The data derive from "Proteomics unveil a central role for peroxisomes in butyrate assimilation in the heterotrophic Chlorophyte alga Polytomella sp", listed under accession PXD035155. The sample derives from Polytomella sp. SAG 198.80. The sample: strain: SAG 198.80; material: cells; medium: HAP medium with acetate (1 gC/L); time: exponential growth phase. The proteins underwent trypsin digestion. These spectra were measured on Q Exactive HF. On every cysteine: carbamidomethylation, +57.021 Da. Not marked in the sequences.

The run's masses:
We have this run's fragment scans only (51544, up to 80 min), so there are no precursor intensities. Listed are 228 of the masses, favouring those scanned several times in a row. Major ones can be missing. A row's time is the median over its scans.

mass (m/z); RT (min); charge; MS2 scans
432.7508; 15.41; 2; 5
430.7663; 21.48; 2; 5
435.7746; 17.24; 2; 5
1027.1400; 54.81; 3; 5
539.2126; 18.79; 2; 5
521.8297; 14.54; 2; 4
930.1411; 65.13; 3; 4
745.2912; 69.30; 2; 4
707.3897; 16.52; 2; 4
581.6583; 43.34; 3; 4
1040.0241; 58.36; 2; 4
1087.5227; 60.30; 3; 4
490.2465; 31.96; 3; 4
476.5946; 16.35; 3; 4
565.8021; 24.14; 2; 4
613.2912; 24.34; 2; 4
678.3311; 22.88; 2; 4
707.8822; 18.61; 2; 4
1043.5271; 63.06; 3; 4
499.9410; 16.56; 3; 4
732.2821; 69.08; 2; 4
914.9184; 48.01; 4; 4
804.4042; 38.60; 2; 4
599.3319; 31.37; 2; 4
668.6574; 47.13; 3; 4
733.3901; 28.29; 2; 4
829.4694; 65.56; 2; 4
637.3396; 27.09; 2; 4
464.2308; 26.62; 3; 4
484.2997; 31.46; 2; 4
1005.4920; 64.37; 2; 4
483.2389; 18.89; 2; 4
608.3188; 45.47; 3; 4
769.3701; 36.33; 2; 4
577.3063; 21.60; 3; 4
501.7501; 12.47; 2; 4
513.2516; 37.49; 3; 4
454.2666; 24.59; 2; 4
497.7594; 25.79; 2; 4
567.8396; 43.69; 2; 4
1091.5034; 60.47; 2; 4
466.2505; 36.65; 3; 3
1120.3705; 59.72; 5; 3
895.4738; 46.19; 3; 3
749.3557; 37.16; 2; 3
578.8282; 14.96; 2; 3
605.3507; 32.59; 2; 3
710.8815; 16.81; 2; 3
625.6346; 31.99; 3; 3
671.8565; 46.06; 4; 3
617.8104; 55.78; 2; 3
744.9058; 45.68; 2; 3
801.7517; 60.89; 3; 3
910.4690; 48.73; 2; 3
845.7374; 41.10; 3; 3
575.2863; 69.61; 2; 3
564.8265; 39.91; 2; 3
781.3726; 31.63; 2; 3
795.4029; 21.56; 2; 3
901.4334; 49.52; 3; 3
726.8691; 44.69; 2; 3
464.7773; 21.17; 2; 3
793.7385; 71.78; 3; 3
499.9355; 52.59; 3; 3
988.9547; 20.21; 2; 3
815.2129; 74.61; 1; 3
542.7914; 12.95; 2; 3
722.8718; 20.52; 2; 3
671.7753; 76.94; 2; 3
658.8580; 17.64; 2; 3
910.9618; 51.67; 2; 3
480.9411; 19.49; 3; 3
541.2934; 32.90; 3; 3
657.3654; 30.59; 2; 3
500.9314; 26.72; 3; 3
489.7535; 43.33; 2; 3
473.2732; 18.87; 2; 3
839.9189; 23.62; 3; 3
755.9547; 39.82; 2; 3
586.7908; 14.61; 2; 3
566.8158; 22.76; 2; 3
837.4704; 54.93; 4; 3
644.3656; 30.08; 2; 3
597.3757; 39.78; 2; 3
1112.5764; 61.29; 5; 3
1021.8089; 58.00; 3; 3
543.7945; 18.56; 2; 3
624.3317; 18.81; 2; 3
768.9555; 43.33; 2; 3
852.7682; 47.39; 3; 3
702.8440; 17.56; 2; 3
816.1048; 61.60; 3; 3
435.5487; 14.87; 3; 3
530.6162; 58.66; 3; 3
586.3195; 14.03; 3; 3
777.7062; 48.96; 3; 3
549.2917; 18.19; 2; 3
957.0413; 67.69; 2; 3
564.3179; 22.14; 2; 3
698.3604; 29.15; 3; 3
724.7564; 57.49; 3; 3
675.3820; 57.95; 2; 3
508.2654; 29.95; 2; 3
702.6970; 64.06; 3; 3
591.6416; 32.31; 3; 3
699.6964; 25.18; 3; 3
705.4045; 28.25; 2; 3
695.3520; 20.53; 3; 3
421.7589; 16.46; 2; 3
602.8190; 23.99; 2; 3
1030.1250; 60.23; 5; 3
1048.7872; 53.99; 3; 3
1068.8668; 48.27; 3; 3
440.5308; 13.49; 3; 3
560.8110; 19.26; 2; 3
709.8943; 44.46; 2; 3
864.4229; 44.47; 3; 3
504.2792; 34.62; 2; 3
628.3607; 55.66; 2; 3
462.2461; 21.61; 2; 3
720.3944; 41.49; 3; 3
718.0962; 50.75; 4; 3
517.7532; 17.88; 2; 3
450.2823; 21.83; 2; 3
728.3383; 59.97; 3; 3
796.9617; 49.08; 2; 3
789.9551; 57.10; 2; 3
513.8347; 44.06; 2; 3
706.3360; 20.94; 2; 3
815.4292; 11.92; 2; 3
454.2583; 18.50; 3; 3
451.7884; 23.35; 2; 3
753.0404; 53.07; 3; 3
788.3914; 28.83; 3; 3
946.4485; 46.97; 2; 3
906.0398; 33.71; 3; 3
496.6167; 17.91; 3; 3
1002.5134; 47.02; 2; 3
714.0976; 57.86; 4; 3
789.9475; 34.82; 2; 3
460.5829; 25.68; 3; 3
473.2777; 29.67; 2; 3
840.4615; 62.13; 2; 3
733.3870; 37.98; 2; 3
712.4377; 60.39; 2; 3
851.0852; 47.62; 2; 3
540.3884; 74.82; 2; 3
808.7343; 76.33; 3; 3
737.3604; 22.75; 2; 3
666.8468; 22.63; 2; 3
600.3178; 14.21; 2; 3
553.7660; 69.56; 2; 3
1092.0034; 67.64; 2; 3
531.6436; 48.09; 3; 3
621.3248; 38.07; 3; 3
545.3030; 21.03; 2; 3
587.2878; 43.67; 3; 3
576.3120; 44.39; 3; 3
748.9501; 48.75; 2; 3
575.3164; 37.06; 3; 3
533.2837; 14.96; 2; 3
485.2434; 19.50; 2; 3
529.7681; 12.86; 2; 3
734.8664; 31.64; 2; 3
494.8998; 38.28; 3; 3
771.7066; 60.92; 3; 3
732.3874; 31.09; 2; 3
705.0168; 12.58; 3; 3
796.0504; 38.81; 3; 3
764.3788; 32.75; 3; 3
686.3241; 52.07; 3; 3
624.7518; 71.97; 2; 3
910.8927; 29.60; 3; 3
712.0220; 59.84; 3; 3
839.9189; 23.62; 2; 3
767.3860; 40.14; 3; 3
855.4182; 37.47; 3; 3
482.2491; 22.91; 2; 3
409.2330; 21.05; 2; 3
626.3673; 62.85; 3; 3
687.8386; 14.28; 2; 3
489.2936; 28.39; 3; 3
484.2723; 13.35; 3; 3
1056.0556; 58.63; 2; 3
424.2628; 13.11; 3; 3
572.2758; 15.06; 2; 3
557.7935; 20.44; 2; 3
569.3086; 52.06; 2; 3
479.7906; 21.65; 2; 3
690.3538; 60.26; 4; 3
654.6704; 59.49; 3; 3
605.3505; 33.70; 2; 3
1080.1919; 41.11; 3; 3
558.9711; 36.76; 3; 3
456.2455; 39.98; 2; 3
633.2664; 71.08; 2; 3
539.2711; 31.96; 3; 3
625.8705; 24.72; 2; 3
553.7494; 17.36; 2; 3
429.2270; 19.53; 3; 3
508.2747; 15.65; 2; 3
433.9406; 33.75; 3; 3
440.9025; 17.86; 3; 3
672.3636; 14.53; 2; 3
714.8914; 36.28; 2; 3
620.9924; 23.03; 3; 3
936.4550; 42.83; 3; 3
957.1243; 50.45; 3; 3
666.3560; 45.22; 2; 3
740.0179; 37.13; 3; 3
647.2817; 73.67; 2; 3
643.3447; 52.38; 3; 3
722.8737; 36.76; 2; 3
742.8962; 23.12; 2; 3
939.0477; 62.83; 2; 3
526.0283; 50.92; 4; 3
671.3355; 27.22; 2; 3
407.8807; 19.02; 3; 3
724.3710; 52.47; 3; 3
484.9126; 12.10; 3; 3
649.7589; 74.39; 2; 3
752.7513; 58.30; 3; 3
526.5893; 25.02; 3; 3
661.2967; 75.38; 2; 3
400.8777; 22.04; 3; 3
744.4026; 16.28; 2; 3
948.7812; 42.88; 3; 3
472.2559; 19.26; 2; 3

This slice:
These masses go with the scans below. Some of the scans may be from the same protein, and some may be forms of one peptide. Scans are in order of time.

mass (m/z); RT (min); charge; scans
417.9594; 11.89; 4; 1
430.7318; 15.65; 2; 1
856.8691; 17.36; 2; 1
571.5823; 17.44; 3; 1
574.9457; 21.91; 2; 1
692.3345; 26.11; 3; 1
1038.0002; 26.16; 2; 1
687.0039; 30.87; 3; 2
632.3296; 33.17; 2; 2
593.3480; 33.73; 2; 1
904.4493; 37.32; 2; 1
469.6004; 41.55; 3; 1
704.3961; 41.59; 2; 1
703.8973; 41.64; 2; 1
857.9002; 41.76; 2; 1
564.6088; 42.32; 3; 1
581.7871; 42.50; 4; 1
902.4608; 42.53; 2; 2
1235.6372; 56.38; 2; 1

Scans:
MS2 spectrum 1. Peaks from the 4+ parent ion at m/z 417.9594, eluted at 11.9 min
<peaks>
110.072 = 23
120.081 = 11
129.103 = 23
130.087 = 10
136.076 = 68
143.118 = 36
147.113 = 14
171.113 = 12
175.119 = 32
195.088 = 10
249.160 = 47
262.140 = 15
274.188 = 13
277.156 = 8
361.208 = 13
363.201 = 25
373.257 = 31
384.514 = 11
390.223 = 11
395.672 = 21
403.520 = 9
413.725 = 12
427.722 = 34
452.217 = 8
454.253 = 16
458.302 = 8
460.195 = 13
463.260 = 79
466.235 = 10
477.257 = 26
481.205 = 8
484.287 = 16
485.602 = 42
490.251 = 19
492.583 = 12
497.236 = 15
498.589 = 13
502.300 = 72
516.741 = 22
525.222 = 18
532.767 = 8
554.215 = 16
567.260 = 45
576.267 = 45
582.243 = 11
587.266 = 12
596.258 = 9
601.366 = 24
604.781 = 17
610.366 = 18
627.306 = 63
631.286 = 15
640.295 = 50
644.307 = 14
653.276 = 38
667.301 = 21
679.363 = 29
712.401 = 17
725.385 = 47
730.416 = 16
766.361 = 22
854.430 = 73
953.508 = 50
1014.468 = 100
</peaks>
Plausible peptides: {"LYLAGHGCAVHEVDK": "98%"}
Protein: SAM domain-containing protein (PPAR00522_LOCUS8992, A0A7S0UYY4, Polytomella parva)
Peak identities: 147.113 -> y1 +K | 262.140 -> y2 +D | 361.208 -> y3 +V | 490.251 -> y4 +E | 627.306 -> y5 +H | 1014.468 -> y9 | 576.267 -> y10^2 +H | 384.514 -> y10^3 | 604.781 -> y11^2 +G | 403.520 -> y11^3 | 640.295 -> y12^2 +A | 277.156 -> b2 +LY | 129.103 -> y1-H2O | 130.087 -> y1-NH3 | 567.260 -> y10-H2O^2 | 631.286 -> y12-H2O^2 | 249.160 -> a2 | 481.205 -> internal HEVD | 110.072 -> H immonium | 136.076 -> Y immonium

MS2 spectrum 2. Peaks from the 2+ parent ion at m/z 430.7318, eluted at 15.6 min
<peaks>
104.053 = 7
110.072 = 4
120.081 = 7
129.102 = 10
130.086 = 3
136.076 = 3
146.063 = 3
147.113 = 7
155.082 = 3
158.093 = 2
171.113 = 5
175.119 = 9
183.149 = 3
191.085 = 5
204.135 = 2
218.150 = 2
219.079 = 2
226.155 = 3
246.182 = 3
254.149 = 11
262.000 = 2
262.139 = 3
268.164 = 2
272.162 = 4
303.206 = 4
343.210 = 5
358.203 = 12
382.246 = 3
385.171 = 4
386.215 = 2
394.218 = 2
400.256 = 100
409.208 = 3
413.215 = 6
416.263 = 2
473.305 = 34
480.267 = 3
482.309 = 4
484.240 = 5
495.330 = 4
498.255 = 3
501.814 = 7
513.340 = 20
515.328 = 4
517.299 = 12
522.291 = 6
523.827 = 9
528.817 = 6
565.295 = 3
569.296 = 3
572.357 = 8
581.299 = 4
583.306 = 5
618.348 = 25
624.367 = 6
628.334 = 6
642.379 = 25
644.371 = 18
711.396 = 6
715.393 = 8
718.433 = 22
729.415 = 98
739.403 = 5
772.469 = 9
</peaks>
Plausible peptides: {"MSELPGVK": "99%"}
Protein: glutathione transferase (PPAR00522_LOCUS13798, A0A7S0V6R1, Polytomella parva)
Peak identities: 147.113 -> y1 +K | 246.182 -> y2 +V | 303.206 -> y3 +G | 400.256 -> y4 +P | 513.340 -> y5 +L | 642.379 -> y6 +E | 729.415 -> y7 +S | 219.079 -> b2 +MS | 129.102 -> y1-H2O | 130.086 -> y1-NH3 | 382.246 -> y4-H2O | 624.367 -> y6-H2O | 191.085 -> a2 | 155.082 -> internal PG | 254.149 -> internal PGV | 268.164 -> internal LPG | 104.053 -> M immonium

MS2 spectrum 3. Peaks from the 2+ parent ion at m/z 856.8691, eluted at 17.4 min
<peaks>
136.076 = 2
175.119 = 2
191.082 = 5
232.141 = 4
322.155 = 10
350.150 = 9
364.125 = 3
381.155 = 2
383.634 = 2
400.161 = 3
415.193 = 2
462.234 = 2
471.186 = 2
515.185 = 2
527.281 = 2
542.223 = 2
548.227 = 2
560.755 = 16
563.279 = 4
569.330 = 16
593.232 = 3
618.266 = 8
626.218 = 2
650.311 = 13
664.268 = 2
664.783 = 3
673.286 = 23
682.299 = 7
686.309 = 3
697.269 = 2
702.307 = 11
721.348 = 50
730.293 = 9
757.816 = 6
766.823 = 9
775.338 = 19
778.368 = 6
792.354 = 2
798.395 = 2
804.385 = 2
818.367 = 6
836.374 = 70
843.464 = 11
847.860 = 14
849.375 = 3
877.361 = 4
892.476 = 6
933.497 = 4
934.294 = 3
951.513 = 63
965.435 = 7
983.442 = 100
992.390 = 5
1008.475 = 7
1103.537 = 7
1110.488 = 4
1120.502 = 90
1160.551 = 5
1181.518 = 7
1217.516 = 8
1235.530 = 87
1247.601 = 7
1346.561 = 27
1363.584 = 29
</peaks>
Plausible peptides: {"YWQDHFDASTTEGR": "99%"}
Protein: glutathione transferase (PPAR00522_LOCUS13798, A0A7S0V6R1, Polytomella parva)
Peak identities: 175.119 -> y1 +R | 232.141 -> y2 +G | 462.234 -> y4 +TE | 563.279 -> y5 +T | 650.311 -> y6 +S | 721.348 -> y7 +A | 836.374 -> y8 +D | 983.442 -> y9 +F | 1120.502 -> y10 +H | 560.755 -> y10^2 | 1235.530 -> y11 +D | 618.266 -> y11^2 | 1363.584 -> y12 +Q | 682.299 -> y12^2 | 775.338 -> y13^2 +W | 350.150 -> b2 +YW | 593.232 -> b4 +QD | 730.293 -> b5 +H | 877.361 -> b6 +F | 992.390 -> b7 +D | 818.367 -> y8-H2O | 965.435 -> y9-H2O | 1217.516 -> y11-H2O | 1346.561 -> y12-NH3 | 673.286 -> y12-H2O^2 | 766.823 -> y13-NH3^2 | 322.155 -> a2 | 847.860 -> precursor-H2O^2 | 381.155 -> internal QDH | 400.161 -> internal DHF | 515.185 -> internal DHFD | 136.076 -> Y immonium

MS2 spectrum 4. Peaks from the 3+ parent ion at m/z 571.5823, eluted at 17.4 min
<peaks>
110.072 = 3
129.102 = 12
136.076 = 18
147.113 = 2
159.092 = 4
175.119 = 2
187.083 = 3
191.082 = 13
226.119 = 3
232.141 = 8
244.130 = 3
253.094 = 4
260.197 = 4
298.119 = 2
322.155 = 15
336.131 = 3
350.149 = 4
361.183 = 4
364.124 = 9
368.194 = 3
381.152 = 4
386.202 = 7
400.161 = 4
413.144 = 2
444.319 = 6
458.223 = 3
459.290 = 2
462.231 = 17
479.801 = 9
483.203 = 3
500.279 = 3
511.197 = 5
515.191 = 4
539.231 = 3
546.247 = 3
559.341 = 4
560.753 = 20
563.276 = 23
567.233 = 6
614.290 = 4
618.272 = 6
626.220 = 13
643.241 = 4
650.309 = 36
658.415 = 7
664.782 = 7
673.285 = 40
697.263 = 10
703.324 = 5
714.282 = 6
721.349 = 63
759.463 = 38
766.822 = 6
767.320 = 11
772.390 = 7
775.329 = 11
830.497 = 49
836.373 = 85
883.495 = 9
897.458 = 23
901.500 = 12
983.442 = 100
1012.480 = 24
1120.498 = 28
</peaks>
The same neutral mass as scan 3, at another charge and at about the same time. Recurring here: that scan's y6, y7, y8, y9, y10, y10^2, y11^2 and y13^2.
Plausible peptides: {"YWQDHFDASTTEGR": "99%"}
Protein: glutathione transferase (PPAR00522_LOCUS13798, A0A7S0V6R1, Polytomella parva)
Peak identities: 175.119 -> y1 +R | 232.141 -> y2 +G | 361.183 -> y3 +E | 462.231 -> y4 +T | 563.276 -> y5 +T | 650.309 -> y6 +S | 721.349 -> y7 +A | 836.373 -> y8 +D | 983.442 -> y9 +F | 1120.498 -> y10 +H | 560.753 -> y10^2 | 618.272 -> y11^2 +D | 775.329 -> y13^2 +WQ | 350.149 -> b2 +YW | 546.247 -> y5-NH3 | 673.285 -> y12-H2O^2 | 766.822 -> y13-NH3^2 | 322.155 -> a2 | 253.094 -> internal DH | 381.152 -> internal QDH | 400.161 -> internal DHF | 515.191 -> internal DHFD | 567.233 -> internal WQDH | 110.072 -> H immonium | 136.076 -> Y immonium | 159.092 -> W immonium

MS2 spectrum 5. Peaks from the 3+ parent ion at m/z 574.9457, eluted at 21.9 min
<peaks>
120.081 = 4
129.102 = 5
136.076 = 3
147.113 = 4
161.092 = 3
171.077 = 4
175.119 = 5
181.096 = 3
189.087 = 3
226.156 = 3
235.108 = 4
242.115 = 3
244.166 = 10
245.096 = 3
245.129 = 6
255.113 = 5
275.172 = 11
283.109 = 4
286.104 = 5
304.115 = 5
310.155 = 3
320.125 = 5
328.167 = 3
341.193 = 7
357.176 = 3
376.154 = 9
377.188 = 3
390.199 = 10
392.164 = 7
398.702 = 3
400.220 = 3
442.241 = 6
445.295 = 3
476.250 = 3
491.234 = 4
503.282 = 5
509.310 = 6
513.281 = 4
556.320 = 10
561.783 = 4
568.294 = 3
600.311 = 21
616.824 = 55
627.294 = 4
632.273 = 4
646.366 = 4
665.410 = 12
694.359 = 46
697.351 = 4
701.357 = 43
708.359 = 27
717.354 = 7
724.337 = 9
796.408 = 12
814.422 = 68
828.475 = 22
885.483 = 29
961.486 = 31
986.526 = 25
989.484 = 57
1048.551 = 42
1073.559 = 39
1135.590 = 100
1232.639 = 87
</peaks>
Plausible peptides: {"STDFGAASTALTSATHGK": "99%"}
Protein: SAM domain-containing protein (PPAR00522_LOCUS8992, A0A7S0UYY4, Polytomella parva)
Peak identities: 147.113 -> y1 +K | 341.193 -> y3 +HG | 442.241 -> y4 +T | 513.281 -> y5 +A | 600.311 -> y6 +S | 701.357 -> y7 +T | 885.483 -> y9 +AL | 986.526 -> y10 +T | 1073.559 -> y11 +S | 189.087 -> b2 +ST | 304.115 -> b3 +D | 129.102 -> y1-H2O | 171.077 -> b2-H2O | 286.104 -> b3-H2O | 632.273 -> b7-H2O | 161.092 -> a2 | 320.125 -> internal DFG | 120.081 -> F immonium

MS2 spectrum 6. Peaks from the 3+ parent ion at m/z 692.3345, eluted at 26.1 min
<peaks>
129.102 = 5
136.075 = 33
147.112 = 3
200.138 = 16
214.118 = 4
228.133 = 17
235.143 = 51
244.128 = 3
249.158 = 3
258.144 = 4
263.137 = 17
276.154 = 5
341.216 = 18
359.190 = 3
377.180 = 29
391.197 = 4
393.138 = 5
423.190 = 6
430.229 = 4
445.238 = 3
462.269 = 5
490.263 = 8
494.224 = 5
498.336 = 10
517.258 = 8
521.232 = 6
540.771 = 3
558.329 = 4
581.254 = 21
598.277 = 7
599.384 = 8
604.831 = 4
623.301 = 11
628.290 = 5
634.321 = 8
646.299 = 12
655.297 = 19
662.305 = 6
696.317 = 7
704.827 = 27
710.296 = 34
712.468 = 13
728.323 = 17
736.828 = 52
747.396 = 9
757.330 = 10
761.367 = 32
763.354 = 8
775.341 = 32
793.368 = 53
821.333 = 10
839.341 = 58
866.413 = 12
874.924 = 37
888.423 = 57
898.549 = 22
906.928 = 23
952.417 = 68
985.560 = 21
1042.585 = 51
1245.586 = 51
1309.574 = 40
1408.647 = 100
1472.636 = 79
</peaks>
Plausible peptides: {"YVNLIYNDKLEESAM[Oxidation]EK": "99%"}
Protein: glutathione transferase (PPAR00522_LOCUS13798, A0A7S0V6R1, Polytomella parva)
Peak identities: 147.112 -> y1 +K | 276.154 -> y2 +E | 423.190 -> y3 +M[Oxidation] | 494.224 -> y4 +A | 581.254 -> y5 +S | 710.296 -> y6 +E | 839.341 -> y7 +E | 952.417 -> y8 +L | 598.277 -> y10^2 +DK | 1309.574 -> y11 +N | 655.297 -> y11^2 | 1472.636 -> y12 +Y | 736.828 -> y12^2 | 793.368 -> y13^2 +I | 906.928 -> y15^2 +NL | 263.137 -> b2 +YV | 377.180 -> b3 +N | 490.263 -> b4 +L | 129.102 -> y1-H2O | 258.144 -> y2-H2O | 359.190 -> y3-CH4SO | 430.229 -> y4-CH4SO | 517.258 -> y5-CH4SO | 775.341 -> y7-CH4SO | 821.333 -> y7-H2O | 888.423 -> y8-CH4SO | 1245.586 -> y11-CH4SO | 623.301 -> y11-CH4SO^2 | 646.299 -> y11-H2O^2 | 1408.647 -> y12-CH4SO | 704.827 -> y12-CH4SO^2 | 728.323 -> y12-NH3^2 | 761.367 -> y13-CH4SO^2 | 235.143 -> a2 | 462.269 -> a4 | 200.138 -> internal NL-CO | 214.118 -> internal VN | 228.133 -> internal NL | 244.128 -> internal DK | 341.216 -> internal NLI | 391.197 -> internal IYN | 393.138 -> internal YND | 521.232 -> internal YNDK | 136.075 -> Y immonium

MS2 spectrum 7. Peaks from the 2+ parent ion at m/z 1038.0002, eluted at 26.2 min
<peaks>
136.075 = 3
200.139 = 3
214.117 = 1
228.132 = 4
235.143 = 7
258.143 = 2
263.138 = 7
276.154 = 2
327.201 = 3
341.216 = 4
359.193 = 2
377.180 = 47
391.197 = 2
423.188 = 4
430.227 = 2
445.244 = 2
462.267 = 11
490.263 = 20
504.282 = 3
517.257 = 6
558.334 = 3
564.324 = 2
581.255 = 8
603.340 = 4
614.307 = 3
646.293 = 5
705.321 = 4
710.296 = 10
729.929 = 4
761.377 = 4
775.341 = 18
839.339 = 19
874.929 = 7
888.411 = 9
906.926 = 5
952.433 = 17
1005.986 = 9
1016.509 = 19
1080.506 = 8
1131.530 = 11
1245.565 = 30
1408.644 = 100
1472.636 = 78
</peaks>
Same neutral mass as scan 6, in a different charge state and at about the same time. Shared peaks include scan 6's y2, y3, y5, y6, y7, y8, y12 and y15^2.
Plausible peptides: {"YVNLIYNDKLEESAM[Oxidation]EK": "99%"}
Protein: glutathione transferase (PPAR00522_LOCUS13798, A0A7S0V6R1, Polytomella parva)
Peak identities: 276.154 -> y2 +EK | 423.188 -> y3 +M[Oxidation] | 581.255 -> y5 +SA | 710.296 -> y6 +E | 839.339 -> y7 +E | 952.433 -> y8 +L | 1080.506 -> y9 +K | 1472.636 -> y12 +YND | 906.926 -> y15^2 +NLI | 263.138 -> b2 +YV | 377.180 -> b3 +N | 490.263 -> b4 +L | 603.340 -> b5 +I | 258.143 -> y2-H2O | 359.193 -> y3-CH4SO | 430.227 -> y4-CH4SO | 517.257 -> y5-CH4SO | 775.341 -> y7-CH4SO | 646.293 -> y11-H2O^2 | 1408.644 -> y12-CH4SO | 874.929 -> y15-CH4SO^2 | 235.143 -> a2 | 462.267 -> a4 | 200.139 -> internal NL-CO | 214.117 -> internal VN | 228.132 -> internal NL | 327.201 -> internal VNL | 341.216 -> internal NLI | 391.197 -> internal IYN | 136.075 -> Y immonium

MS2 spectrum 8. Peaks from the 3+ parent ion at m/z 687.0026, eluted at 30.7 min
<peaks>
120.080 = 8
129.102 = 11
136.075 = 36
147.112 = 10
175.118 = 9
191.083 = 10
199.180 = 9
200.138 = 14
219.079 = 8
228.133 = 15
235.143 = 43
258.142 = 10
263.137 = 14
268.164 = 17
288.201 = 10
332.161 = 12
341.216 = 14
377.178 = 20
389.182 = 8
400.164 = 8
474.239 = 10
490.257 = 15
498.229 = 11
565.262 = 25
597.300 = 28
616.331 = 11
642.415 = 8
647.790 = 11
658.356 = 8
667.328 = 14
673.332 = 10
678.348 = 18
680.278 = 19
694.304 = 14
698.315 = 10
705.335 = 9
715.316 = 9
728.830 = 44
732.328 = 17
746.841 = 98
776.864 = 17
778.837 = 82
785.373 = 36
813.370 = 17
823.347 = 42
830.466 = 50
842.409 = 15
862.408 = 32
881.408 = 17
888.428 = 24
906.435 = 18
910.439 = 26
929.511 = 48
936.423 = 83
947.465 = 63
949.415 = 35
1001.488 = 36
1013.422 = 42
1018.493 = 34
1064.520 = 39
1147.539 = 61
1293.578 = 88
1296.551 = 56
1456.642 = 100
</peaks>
Compared with scan 6, the neutral mass is about 16.00 Da lighter. Shared peaks include that scan's b2, b3, b4 and y1. Moved by the same mass: scan 6's y5 to 565.262, y6 to 694.304, y7 to 823.347, y8 to 936.423, y11 to 1293.578.
Plausible peptides: {"YVNLIYNDKLEESAMEK": "99%"}
Protein: glutathione transferase (PPAR00522_LOCUS13798, A0A7S0V6R1, Polytomella parva)
Peak identities: 147.112 -> y1 +K | 565.262 -> y5 | 694.304 -> y6 +E | 823.347 -> y7 +E | 936.423 -> y8 +L | 1064.520 -> y9 +K | 1293.578 -> y11 +ND | 1456.642 -> y12 +Y | 728.830 -> y12^2 | 785.373 -> y13^2 +I | 263.137 -> b2 +YV | 377.178 -> b3 +N | 490.257 -> b4 +L | 129.102 -> y1-H2O | 258.142 -> y2-H2O | 389.182 -> y3-H2O | 776.864 -> y13-NH3^2 | 235.143 -> a2 | 341.216 -> internal NLI | 136.075 -> Y immonium

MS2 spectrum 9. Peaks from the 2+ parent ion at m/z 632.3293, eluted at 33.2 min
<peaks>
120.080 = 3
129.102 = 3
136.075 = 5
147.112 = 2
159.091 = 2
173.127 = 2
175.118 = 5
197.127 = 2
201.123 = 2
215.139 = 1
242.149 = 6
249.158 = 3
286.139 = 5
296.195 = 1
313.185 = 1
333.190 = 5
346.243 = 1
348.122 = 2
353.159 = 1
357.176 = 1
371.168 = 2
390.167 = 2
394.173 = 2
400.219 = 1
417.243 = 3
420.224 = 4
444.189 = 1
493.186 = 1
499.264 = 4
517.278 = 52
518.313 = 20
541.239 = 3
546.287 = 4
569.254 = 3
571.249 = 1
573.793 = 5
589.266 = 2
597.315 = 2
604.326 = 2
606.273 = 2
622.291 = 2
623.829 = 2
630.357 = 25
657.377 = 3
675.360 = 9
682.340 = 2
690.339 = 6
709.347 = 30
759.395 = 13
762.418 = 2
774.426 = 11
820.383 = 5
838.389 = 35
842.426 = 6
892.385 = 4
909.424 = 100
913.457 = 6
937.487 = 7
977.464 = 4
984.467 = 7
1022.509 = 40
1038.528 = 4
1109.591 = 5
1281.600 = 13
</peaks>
Plausible peptides: {"AGLLAEYELER": "99%"}
Protein: SAM domain-containing protein (PPAR00522_LOCUS8992, A0A7S0UYY4, Polytomella parva)
Peak identities: 175.118 -> y1 +R | 417.243 -> y3 +LE | 546.287 -> y4 +E | 709.347 -> y5 +Y | 838.389 -> y6 +E | 909.424 -> y7 +A | 1022.509 -> y8 +L | 242.149 -> b3 +AGL | 400.219 -> y3-NH3 | 820.383 -> y6-H2O | 493.186 -> internal AEYE | 136.075 -> Y immonium

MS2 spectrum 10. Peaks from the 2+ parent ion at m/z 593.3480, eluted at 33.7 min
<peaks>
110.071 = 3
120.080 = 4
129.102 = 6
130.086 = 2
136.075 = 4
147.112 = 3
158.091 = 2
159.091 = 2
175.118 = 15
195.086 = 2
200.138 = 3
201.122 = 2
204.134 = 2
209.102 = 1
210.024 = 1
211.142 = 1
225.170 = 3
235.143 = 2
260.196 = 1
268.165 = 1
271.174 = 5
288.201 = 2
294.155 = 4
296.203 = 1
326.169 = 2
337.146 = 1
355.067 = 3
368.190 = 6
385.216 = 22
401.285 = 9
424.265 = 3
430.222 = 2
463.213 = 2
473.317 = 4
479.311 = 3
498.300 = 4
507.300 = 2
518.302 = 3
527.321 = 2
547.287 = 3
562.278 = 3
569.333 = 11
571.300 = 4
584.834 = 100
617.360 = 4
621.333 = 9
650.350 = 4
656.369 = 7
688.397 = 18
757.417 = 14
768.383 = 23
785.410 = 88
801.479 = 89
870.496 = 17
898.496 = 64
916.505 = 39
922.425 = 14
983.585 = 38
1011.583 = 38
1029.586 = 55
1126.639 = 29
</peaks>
Plausible peptides: {"RLDLASELLR": "99%"}
Protein: SAM domain-containing protein (PPAR00522_LOCUS8992, A0A7S0UYY4, Polytomella parva)
Peak identities: 175.118 -> y1 +R | 288.201 -> y2 +L | 401.285 -> y3 +L | 617.360 -> y5 +SE | 688.397 -> y6 +A | 801.479 -> y7 +L | 916.505 -> y8 +D | 1029.586 -> y9 +L | 385.216 -> b3 +RLD | 498.300 -> b4 +L | 569.333 -> b5 +A | 656.369 -> b6 +S | 785.410 -> b7 +E | 898.496 -> b8 +L | 1011.583 -> b9 +L | 158.091 -> y1-NH3 | 271.174 -> y2-NH3 | 368.190 -> b3-NH3 | 768.383 -> b7-NH3 | 757.417 -> a7 | 870.496 -> a8 | 983.585 -> a9 | 584.834 -> precursor-NH3^2

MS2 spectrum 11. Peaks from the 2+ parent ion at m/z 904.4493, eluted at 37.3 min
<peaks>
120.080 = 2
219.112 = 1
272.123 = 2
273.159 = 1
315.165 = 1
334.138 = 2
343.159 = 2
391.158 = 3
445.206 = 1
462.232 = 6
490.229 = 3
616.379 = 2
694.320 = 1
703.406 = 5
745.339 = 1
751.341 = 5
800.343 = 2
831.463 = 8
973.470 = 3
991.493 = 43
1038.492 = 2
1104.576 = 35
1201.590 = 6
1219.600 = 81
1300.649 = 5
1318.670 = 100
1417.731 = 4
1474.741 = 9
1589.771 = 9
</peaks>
Plausible peptides: {"FADGVVDICQSNTILR": "99%"}
Protein: glutathione transferase (PPAR00522_LOCUS13798, A0A7S0V6R1, Polytomella parva)
Peak identities: 616.379 -> y5 | 703.406 -> y6 +S | 831.463 -> y7 +Q | 991.493 -> y8 +C | 1104.576 -> y9 +I | 1219.600 -> y10 +D | 1318.670 -> y11 +V | 1417.731 -> y12 +V | 1589.771 -> y14 +DG | 219.112 -> b2 +FA | 334.138 -> b3 +D | 391.158 -> b4 +G | 490.229 -> b5 +V | 1201.590 -> y10-H2O | 1300.649 -> y11-H2O | 462.232 -> a5 | 272.123 -> internal DGV | 343.159 -> internal ADGV | 120.080 -> F immonium

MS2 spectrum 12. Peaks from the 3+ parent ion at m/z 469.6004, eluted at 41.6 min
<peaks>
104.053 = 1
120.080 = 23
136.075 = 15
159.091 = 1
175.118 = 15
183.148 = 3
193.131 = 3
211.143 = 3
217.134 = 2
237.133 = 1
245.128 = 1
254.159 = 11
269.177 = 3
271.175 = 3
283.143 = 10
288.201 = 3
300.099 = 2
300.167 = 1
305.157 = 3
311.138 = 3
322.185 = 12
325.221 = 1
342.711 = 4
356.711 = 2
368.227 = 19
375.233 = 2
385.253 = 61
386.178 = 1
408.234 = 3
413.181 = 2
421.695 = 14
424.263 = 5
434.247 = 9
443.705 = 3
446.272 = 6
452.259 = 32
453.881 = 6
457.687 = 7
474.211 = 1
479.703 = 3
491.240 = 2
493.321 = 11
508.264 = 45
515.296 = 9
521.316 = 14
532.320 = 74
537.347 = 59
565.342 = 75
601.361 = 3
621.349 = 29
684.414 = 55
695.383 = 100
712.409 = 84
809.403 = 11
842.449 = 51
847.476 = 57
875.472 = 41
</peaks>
Plausible peptides: {"PRPTIFYFPLR": "99%"}
Protein: glutathione transferase (PPAR00522_LOCUS13798, A0A7S0V6R1, Polytomella parva)
Peak identities: 175.118 -> y1 +R | 288.201 -> y2 +L | 385.253 -> y3 +P | 193.131 -> y3^2 | 532.320 -> y4 +F | 695.383 -> y5 +Y | 842.449 -> y6 +F | 254.159 -> b2 +PR | 452.259 -> b4 +PT | 565.342 -> b5 +I | 712.409 -> b6 +F | 356.711 -> b6^2 | 875.472 -> b7 +Y | 271.175 -> y2-NH3 | 368.227 -> y3-NH3 | 515.296 -> y4-NH3 | 237.133 -> b2-NH3 | 434.247 -> b4-H2O | 424.263 -> a4 | 537.347 -> a5 | 684.414 -> a6 | 847.476 -> a7 | 183.148 -> internal PL-CO | 211.143 -> internal PL | 217.134 -> internal FP-CO | 245.128 -> internal FP | 283.143 -> internal FY-CO | 311.138 -> internal FY | 120.080 -> F immonium | 136.075 -> Y immonium

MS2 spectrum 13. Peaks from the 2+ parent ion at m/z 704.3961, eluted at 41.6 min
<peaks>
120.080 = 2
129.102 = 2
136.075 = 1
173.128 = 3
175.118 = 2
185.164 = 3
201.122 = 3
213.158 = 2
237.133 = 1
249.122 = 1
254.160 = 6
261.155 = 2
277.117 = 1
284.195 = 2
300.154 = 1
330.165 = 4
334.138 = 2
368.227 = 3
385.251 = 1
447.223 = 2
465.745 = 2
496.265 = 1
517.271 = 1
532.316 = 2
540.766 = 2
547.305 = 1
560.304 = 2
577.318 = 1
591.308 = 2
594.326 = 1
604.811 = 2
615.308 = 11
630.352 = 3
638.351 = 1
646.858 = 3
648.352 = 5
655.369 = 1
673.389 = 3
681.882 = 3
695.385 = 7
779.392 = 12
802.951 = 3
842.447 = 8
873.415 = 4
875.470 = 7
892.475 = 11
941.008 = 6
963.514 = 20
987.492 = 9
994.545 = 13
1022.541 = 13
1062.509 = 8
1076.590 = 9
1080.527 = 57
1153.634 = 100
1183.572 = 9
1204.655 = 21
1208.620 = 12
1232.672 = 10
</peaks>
Plausible peptides: {"PRPTIFYFPLR with an M+1 precursor": "99%"}
Protein: glutathione transferase (PPAR00522_LOCUS13798, A0A7S0V6R1, Polytomella parva)
Peak identities: 175.118 -> y1 +R | 385.251 -> y3 +PL | 532.316 -> y4 +F | 695.385 -> y5 +Y | 842.447 -> y6 +F | 1153.634 -> y9 +PTI | 577.318 -> y9^2 | 655.369 -> y10^2 +R | 254.160 -> b2 +PR | 875.470 -> b7 | 1022.541 -> b8 +F | 560.304 -> b9^2 +P | 1232.672 -> b10 +L | 368.227 -> y3-NH3 | 646.858 -> y10-NH3^2 | 237.133 -> b2-NH3 | 994.545 -> a8 | 261.155 -> internal IF | 120.080 -> F immonium | 136.075 -> Y immonium

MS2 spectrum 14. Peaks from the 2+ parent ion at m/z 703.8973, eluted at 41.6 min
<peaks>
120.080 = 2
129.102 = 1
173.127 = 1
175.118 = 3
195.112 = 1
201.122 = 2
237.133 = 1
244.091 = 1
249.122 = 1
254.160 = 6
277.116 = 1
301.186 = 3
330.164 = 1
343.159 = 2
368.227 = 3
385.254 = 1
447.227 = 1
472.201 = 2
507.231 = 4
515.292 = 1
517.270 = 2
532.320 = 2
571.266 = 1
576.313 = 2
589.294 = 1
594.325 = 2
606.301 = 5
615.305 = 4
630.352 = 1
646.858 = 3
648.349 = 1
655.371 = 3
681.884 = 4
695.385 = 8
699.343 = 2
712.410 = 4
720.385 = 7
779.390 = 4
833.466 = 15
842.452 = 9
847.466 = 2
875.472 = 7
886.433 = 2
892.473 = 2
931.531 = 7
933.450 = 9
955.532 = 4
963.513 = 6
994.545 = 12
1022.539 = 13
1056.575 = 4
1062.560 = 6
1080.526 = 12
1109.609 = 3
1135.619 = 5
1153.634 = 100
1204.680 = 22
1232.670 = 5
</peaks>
Same neutral mass as scan 12, at another charge and at about the same time. The peaks in common include scan 12's b2, b6, b7, y1, y3, y4, y5 and y6.
Plausible peptides: {"PRPTIFYFPLR": "99%"}
Protein: glutathione transferase (PPAR00522_LOCUS13798, A0A7S0V6R1, Polytomella parva)
Peak identities: 175.118 -> y1 +R | 385.254 -> y3 +PL | 532.320 -> y4 +F | 695.385 -> y5 +Y | 842.452 -> y6 +F | 955.532 -> y7 +I | 1056.575 -> y8 +T | 1153.634 -> y9 +P | 655.371 -> y10^2 +R | 254.160 -> b2 +PR | 712.410 -> b6 | 875.472 -> b7 +Y | 1022.539 -> b8 +F | 1232.670 -> b10 +PL | 368.227 -> y3-NH3 | 515.292 -> y4-NH3 | 1135.619 -> y9-H2O | 646.858 -> y10-NH3^2 | 237.133 -> b2-NH3 | 994.545 -> a8 | 1204.680 -> a10 | 120.080 -> F immonium

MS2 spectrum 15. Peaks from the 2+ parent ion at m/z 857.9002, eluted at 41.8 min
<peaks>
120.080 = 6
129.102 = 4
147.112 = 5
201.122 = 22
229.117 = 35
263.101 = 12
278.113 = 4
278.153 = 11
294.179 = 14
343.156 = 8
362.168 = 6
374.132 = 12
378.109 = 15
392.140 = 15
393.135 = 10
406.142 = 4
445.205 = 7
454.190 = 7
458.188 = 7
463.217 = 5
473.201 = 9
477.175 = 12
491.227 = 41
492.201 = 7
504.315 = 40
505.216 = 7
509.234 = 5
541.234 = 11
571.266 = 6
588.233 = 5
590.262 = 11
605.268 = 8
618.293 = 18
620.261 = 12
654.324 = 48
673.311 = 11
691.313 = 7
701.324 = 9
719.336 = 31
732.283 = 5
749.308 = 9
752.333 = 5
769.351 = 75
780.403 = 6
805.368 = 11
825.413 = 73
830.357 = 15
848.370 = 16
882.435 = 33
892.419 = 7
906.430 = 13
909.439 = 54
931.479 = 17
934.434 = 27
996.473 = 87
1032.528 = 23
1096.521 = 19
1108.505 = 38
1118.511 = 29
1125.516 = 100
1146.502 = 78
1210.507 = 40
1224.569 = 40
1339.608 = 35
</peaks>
Plausible peptides: {"VEFDVENIDYNVMK": "99%"}
Protein: glutathione transferase (PPAR00522_LOCUS13798, A0A7S0V6R1, Polytomella parva)
Peak identities: 147.112 -> y1 +K | 278.153 -> y2 +M | 654.324 -> y5 +YNV | 769.351 -> y6 +D | 882.435 -> y7 +I | 996.473 -> y8 +N | 1125.516 -> y9 +E | 1224.569 -> y10 +V | 1339.608 -> y11 +D | 229.117 -> b2 +VE | 129.102 -> y1-H2O | 752.333 -> y6-NH3 | 1108.505 -> y9-NH3 | 473.201 -> b4-H2O | 201.122 -> a2 | 263.101 -> internal FD | 278.113 -> internal YN | 343.156 -> internal VEN | 362.168 -> internal FDV | 374.132 -> internal EFD-H2O | 392.140 -> internal EFD | 393.135 -> internal DYN | 458.188 -> internal DVEN | 120.080 -> F immonium

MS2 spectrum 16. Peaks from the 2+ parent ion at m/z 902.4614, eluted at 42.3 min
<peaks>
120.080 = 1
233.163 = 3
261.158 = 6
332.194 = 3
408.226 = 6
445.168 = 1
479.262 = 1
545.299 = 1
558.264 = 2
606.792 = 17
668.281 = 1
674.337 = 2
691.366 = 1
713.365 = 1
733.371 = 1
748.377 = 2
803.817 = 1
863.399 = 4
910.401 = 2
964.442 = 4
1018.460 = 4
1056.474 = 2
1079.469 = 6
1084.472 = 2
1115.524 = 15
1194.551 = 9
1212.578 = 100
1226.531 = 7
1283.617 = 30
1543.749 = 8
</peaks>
Plausible peptides: {"FIFIAPPSQEELEQR": "99%"}
Protein: Guanylate kinase 1 (PPAR00522_LOCUS17273, A0A7S0YRS8, Polytomella parva)
Peak identities: 545.299 -> y4 | 674.337 -> y5 +E | 1018.460 -> y8 +SQE | 1115.524 -> y9 +P | 558.264 -> y9^2 | 1212.578 -> y10 +P | 606.792 -> y10^2 | 1283.617 -> y11 +A | 1543.749 -> y13 +FI | 261.158 -> b2 +FI | 408.226 -> b3 +F | 1194.551 -> y10-H2O | 233.163 -> a2 | 332.194 -> internal FIA | 668.281 -> internal PPSQEE | 120.080 -> F immonium

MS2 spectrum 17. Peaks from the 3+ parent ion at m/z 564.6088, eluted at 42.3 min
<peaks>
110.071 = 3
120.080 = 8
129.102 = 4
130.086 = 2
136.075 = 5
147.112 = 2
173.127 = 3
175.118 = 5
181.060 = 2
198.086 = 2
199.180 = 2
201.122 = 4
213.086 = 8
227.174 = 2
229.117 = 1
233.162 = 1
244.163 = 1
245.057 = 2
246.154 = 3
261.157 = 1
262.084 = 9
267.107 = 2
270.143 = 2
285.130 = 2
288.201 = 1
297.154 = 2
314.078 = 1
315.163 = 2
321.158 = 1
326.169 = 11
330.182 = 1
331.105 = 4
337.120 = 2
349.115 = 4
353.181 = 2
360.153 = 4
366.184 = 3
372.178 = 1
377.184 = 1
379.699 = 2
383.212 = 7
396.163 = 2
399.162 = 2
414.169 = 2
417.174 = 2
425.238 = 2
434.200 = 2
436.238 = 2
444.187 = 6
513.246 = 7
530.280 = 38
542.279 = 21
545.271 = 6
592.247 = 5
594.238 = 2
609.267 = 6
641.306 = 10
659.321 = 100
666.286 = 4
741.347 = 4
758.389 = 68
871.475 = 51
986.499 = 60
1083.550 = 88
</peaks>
Plausible peptides: {"M[Oxidation]NSIFPDLVEFHAR": "99%"}
Protein: glutathione transferase (PPAR00522_LOCUS13798, A0A7S0V6R1, Polytomella parva)
Peak identities: 175.118 -> y1 +R | 246.154 -> y2 +A | 383.212 -> y3 +H | 530.280 -> y4 +F | 659.321 -> y5 +E | 758.389 -> y6 +V | 379.699 -> y6^2 | 871.475 -> y7 +L | 436.238 -> y7^2 | 986.499 -> y8 +D | 1083.550 -> y9 +P | 542.279 -> y9^2 | 262.084 -> b2 +M[Oxidation]N | 349.115 -> b3 +S | 609.267 -> b5 +IF | 366.184 -> y3-NH3 | 641.306 -> y5-H2O | 321.158 -> y5-H2O^2 | 198.086 -> b2-CH4SO | 245.057 -> b2-NH3 | 331.105 -> b3-H2O | 444.187 -> b4-H2O | 545.271 -> b5-CH4SO | 173.127 -> internal SI-CO | 201.122 -> internal SI | 213.086 -> internal PD | 229.117 -> internal DL | 233.162 -> internal IF-CO | 261.157 -> internal IF | 297.154 -> internal NSI-H2O | 315.163 -> internal NSI | 326.169 -> internal PDL | 360.153 -> internal FPD | 425.238 -> internal PDLV | 110.071 -> H immonium | 120.080 -> F immonium

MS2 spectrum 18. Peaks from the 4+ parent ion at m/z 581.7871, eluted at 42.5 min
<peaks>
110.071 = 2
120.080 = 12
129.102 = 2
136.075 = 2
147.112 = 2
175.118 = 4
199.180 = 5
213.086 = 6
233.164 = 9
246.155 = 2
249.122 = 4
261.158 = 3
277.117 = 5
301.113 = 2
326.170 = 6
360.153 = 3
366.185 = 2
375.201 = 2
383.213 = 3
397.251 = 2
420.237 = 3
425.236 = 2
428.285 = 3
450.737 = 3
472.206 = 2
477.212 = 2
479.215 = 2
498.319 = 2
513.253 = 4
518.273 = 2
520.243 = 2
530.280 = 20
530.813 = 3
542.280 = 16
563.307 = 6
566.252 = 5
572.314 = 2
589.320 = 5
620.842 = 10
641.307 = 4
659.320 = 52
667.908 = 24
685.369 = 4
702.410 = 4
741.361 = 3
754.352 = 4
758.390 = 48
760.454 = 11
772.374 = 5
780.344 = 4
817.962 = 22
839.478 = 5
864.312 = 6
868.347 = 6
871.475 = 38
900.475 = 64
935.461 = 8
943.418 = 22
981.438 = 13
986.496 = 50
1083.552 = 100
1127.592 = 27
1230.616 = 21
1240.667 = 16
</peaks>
Relative to scan 17, the neutral mass is about 632.31 Da heavier. Recurring here: scan 17's y3, y4, y5, y6, y7, y8, y9 and y9^2. Shifted by that mass: scan 17's b3 to 981.438 (b8 here).
Plausible peptides: {"IFEDKM[Oxidation]NSIFPDLVEFHAR": "99%"}
Protein: glutathione transferase (PPAR00522_LOCUS13798, A0A7S0V6R1, Polytomella parva)
Peak identities: 175.118 -> y1 +R | 246.155 -> y2 +A | 383.213 -> y3 +H | 530.280 -> y4 +F | 659.320 -> y5 +E | 758.390 -> y6 +V | 871.475 -> y7 +L | 986.496 -> y8 +D | 1083.552 -> y9 +P | 542.280 -> y9^2 | 1230.616 -> y10 +F | 261.158 -> b2 +IF | 981.438 -> b8 | 366.185 -> y3-NH3 | 513.253 -> y4-NH3 | 641.307 -> y5-H2O | 741.361 -> y6-NH3 | 233.164 -> a2 | 213.086 -> internal PD | 249.122 -> internal FE-CO | 277.117 -> internal FE | 326.170 -> internal PDL | 360.153 -> internal FPD | 425.236 -> internal PDLV | 477.212 -> internal KM[Oxidation]NS | 110.071 -> H immonium | 120.080 -> F immonium

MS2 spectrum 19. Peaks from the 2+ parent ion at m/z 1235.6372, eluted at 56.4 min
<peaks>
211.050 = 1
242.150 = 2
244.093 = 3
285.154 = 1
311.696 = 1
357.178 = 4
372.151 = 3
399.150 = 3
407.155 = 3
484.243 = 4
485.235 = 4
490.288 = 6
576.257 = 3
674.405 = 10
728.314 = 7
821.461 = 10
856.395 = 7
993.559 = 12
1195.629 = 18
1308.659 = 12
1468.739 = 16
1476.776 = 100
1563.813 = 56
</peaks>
Plausible peptides: {"LQDQYGSISPALSDATFAITELK with an M+2 precursor": "90%"}
Protein: SAM domain-containing protein (PPAR00522_LOCUS8992, A0A7S0UYY4, Polytomella parva)
Peak identities: 490.288 -> y4 | 674.405 -> y6 +AI | 821.461 -> y7 +F | 993.559 -> y9 +AT | 1195.629 -> y11 +SD | 1476.776 -> y14 +PAL | 1563.813 -> y15 +S | 242.150 -> b2 +LQ | 357.178 -> b3 +D | 485.235 -> b4 +Q | 244.093 -> internal QD | 372.151 -> internal QDQ | 407.155 -> internal DQY | 484.243 -> internal PALSD

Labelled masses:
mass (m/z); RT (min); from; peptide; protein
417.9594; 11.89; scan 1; LYLAGHGCAVHEVDK; SAM domain-containing protein (A0A7S0UYY4)
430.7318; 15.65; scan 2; MSELPGVK; glutathione transferase (A0A7S0V6R1)
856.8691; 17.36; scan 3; YWQDHFDASTTEGR; glutathione transferase (A0A7S0V6R1)
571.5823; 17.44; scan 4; YWQDHFDASTTEGR; glutathione transferase (A0A7S0V6R1)
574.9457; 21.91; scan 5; STDFGAASTALTSATHGK; SAM domain-containing protein (A0A7S0UYY4)
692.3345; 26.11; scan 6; YVNLIYNDKLEESAM[Oxidation]EK; glutathione transferase (A0A7S0V6R1)
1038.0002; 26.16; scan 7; YVNLIYNDKLEESAM[Oxidation]EK; glutathione transferase (A0A7S0V6R1)
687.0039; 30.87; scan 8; YVNLIYNDKLEESAMEK; glutathione transferase (A0A7S0V6R1)
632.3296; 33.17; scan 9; AGLLAEYELER; SAM domain-containing protein (A0A7S0UYY4)
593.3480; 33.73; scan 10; RLDLASELLR; SAM domain-containing protein (A0A7S0UYY4)
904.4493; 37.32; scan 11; FADGVVDICQSNTILR; glutathione transferase (A0A7S0V6R1)
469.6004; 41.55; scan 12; PRPTIFYFPLR; glutathione transferase (A0A7S0V6R1)
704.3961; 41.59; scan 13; PRPTIFYFPLR with an M+1 precursor; glutathione transferase (A0A7S0V6R1)
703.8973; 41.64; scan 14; PRPTIFYFPLR; glutathione transferase (A0A7S0V6R1)
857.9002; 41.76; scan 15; VEFDVENIDYNVMK; glutathione transferase (A0A7S0V6R1)
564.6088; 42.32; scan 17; M[Oxidation]NSIFPDLVEFHAR; glutathione transferase (A0A7S0V6R1)
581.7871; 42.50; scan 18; IFEDKM[Oxidation]NSIFPDLVEFHAR; glutathione transferase (A0A7S0V6R1)
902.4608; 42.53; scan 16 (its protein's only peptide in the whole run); FIFIAPPSQEELEQR; Guanylate kinase 1 (A0A7S0YRS8) (rests on one peptide)
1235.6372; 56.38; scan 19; LQDQYGSISPALSDATFAITELK with an M+2 precursor; SAM domain-containing protein (A0A7S0UYY4)

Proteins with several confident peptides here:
- Scans 1, 5, 9, 10 and 19: 5 peptides of SAM domain-containing protein (PPAR00522_LOCUS8992, A0A7S0UYY4, Polytomella parva). These scans cover residues 37-47, 56-78, 292-301, 366-383 and 505-519 of its 559 residues.
- Scans 2, 3, 4, 6, 7, 8, 11, 12, 13, 14, 15, 17 and 18: 8 peptides of glutathione transferase (PPAR00522_LOCUS13798, A0A7S0V6R1, Polytomella parva). These scans cover residues 2-12, 27-40, 54-69, 102-132 and 173-199 of its 217 residues.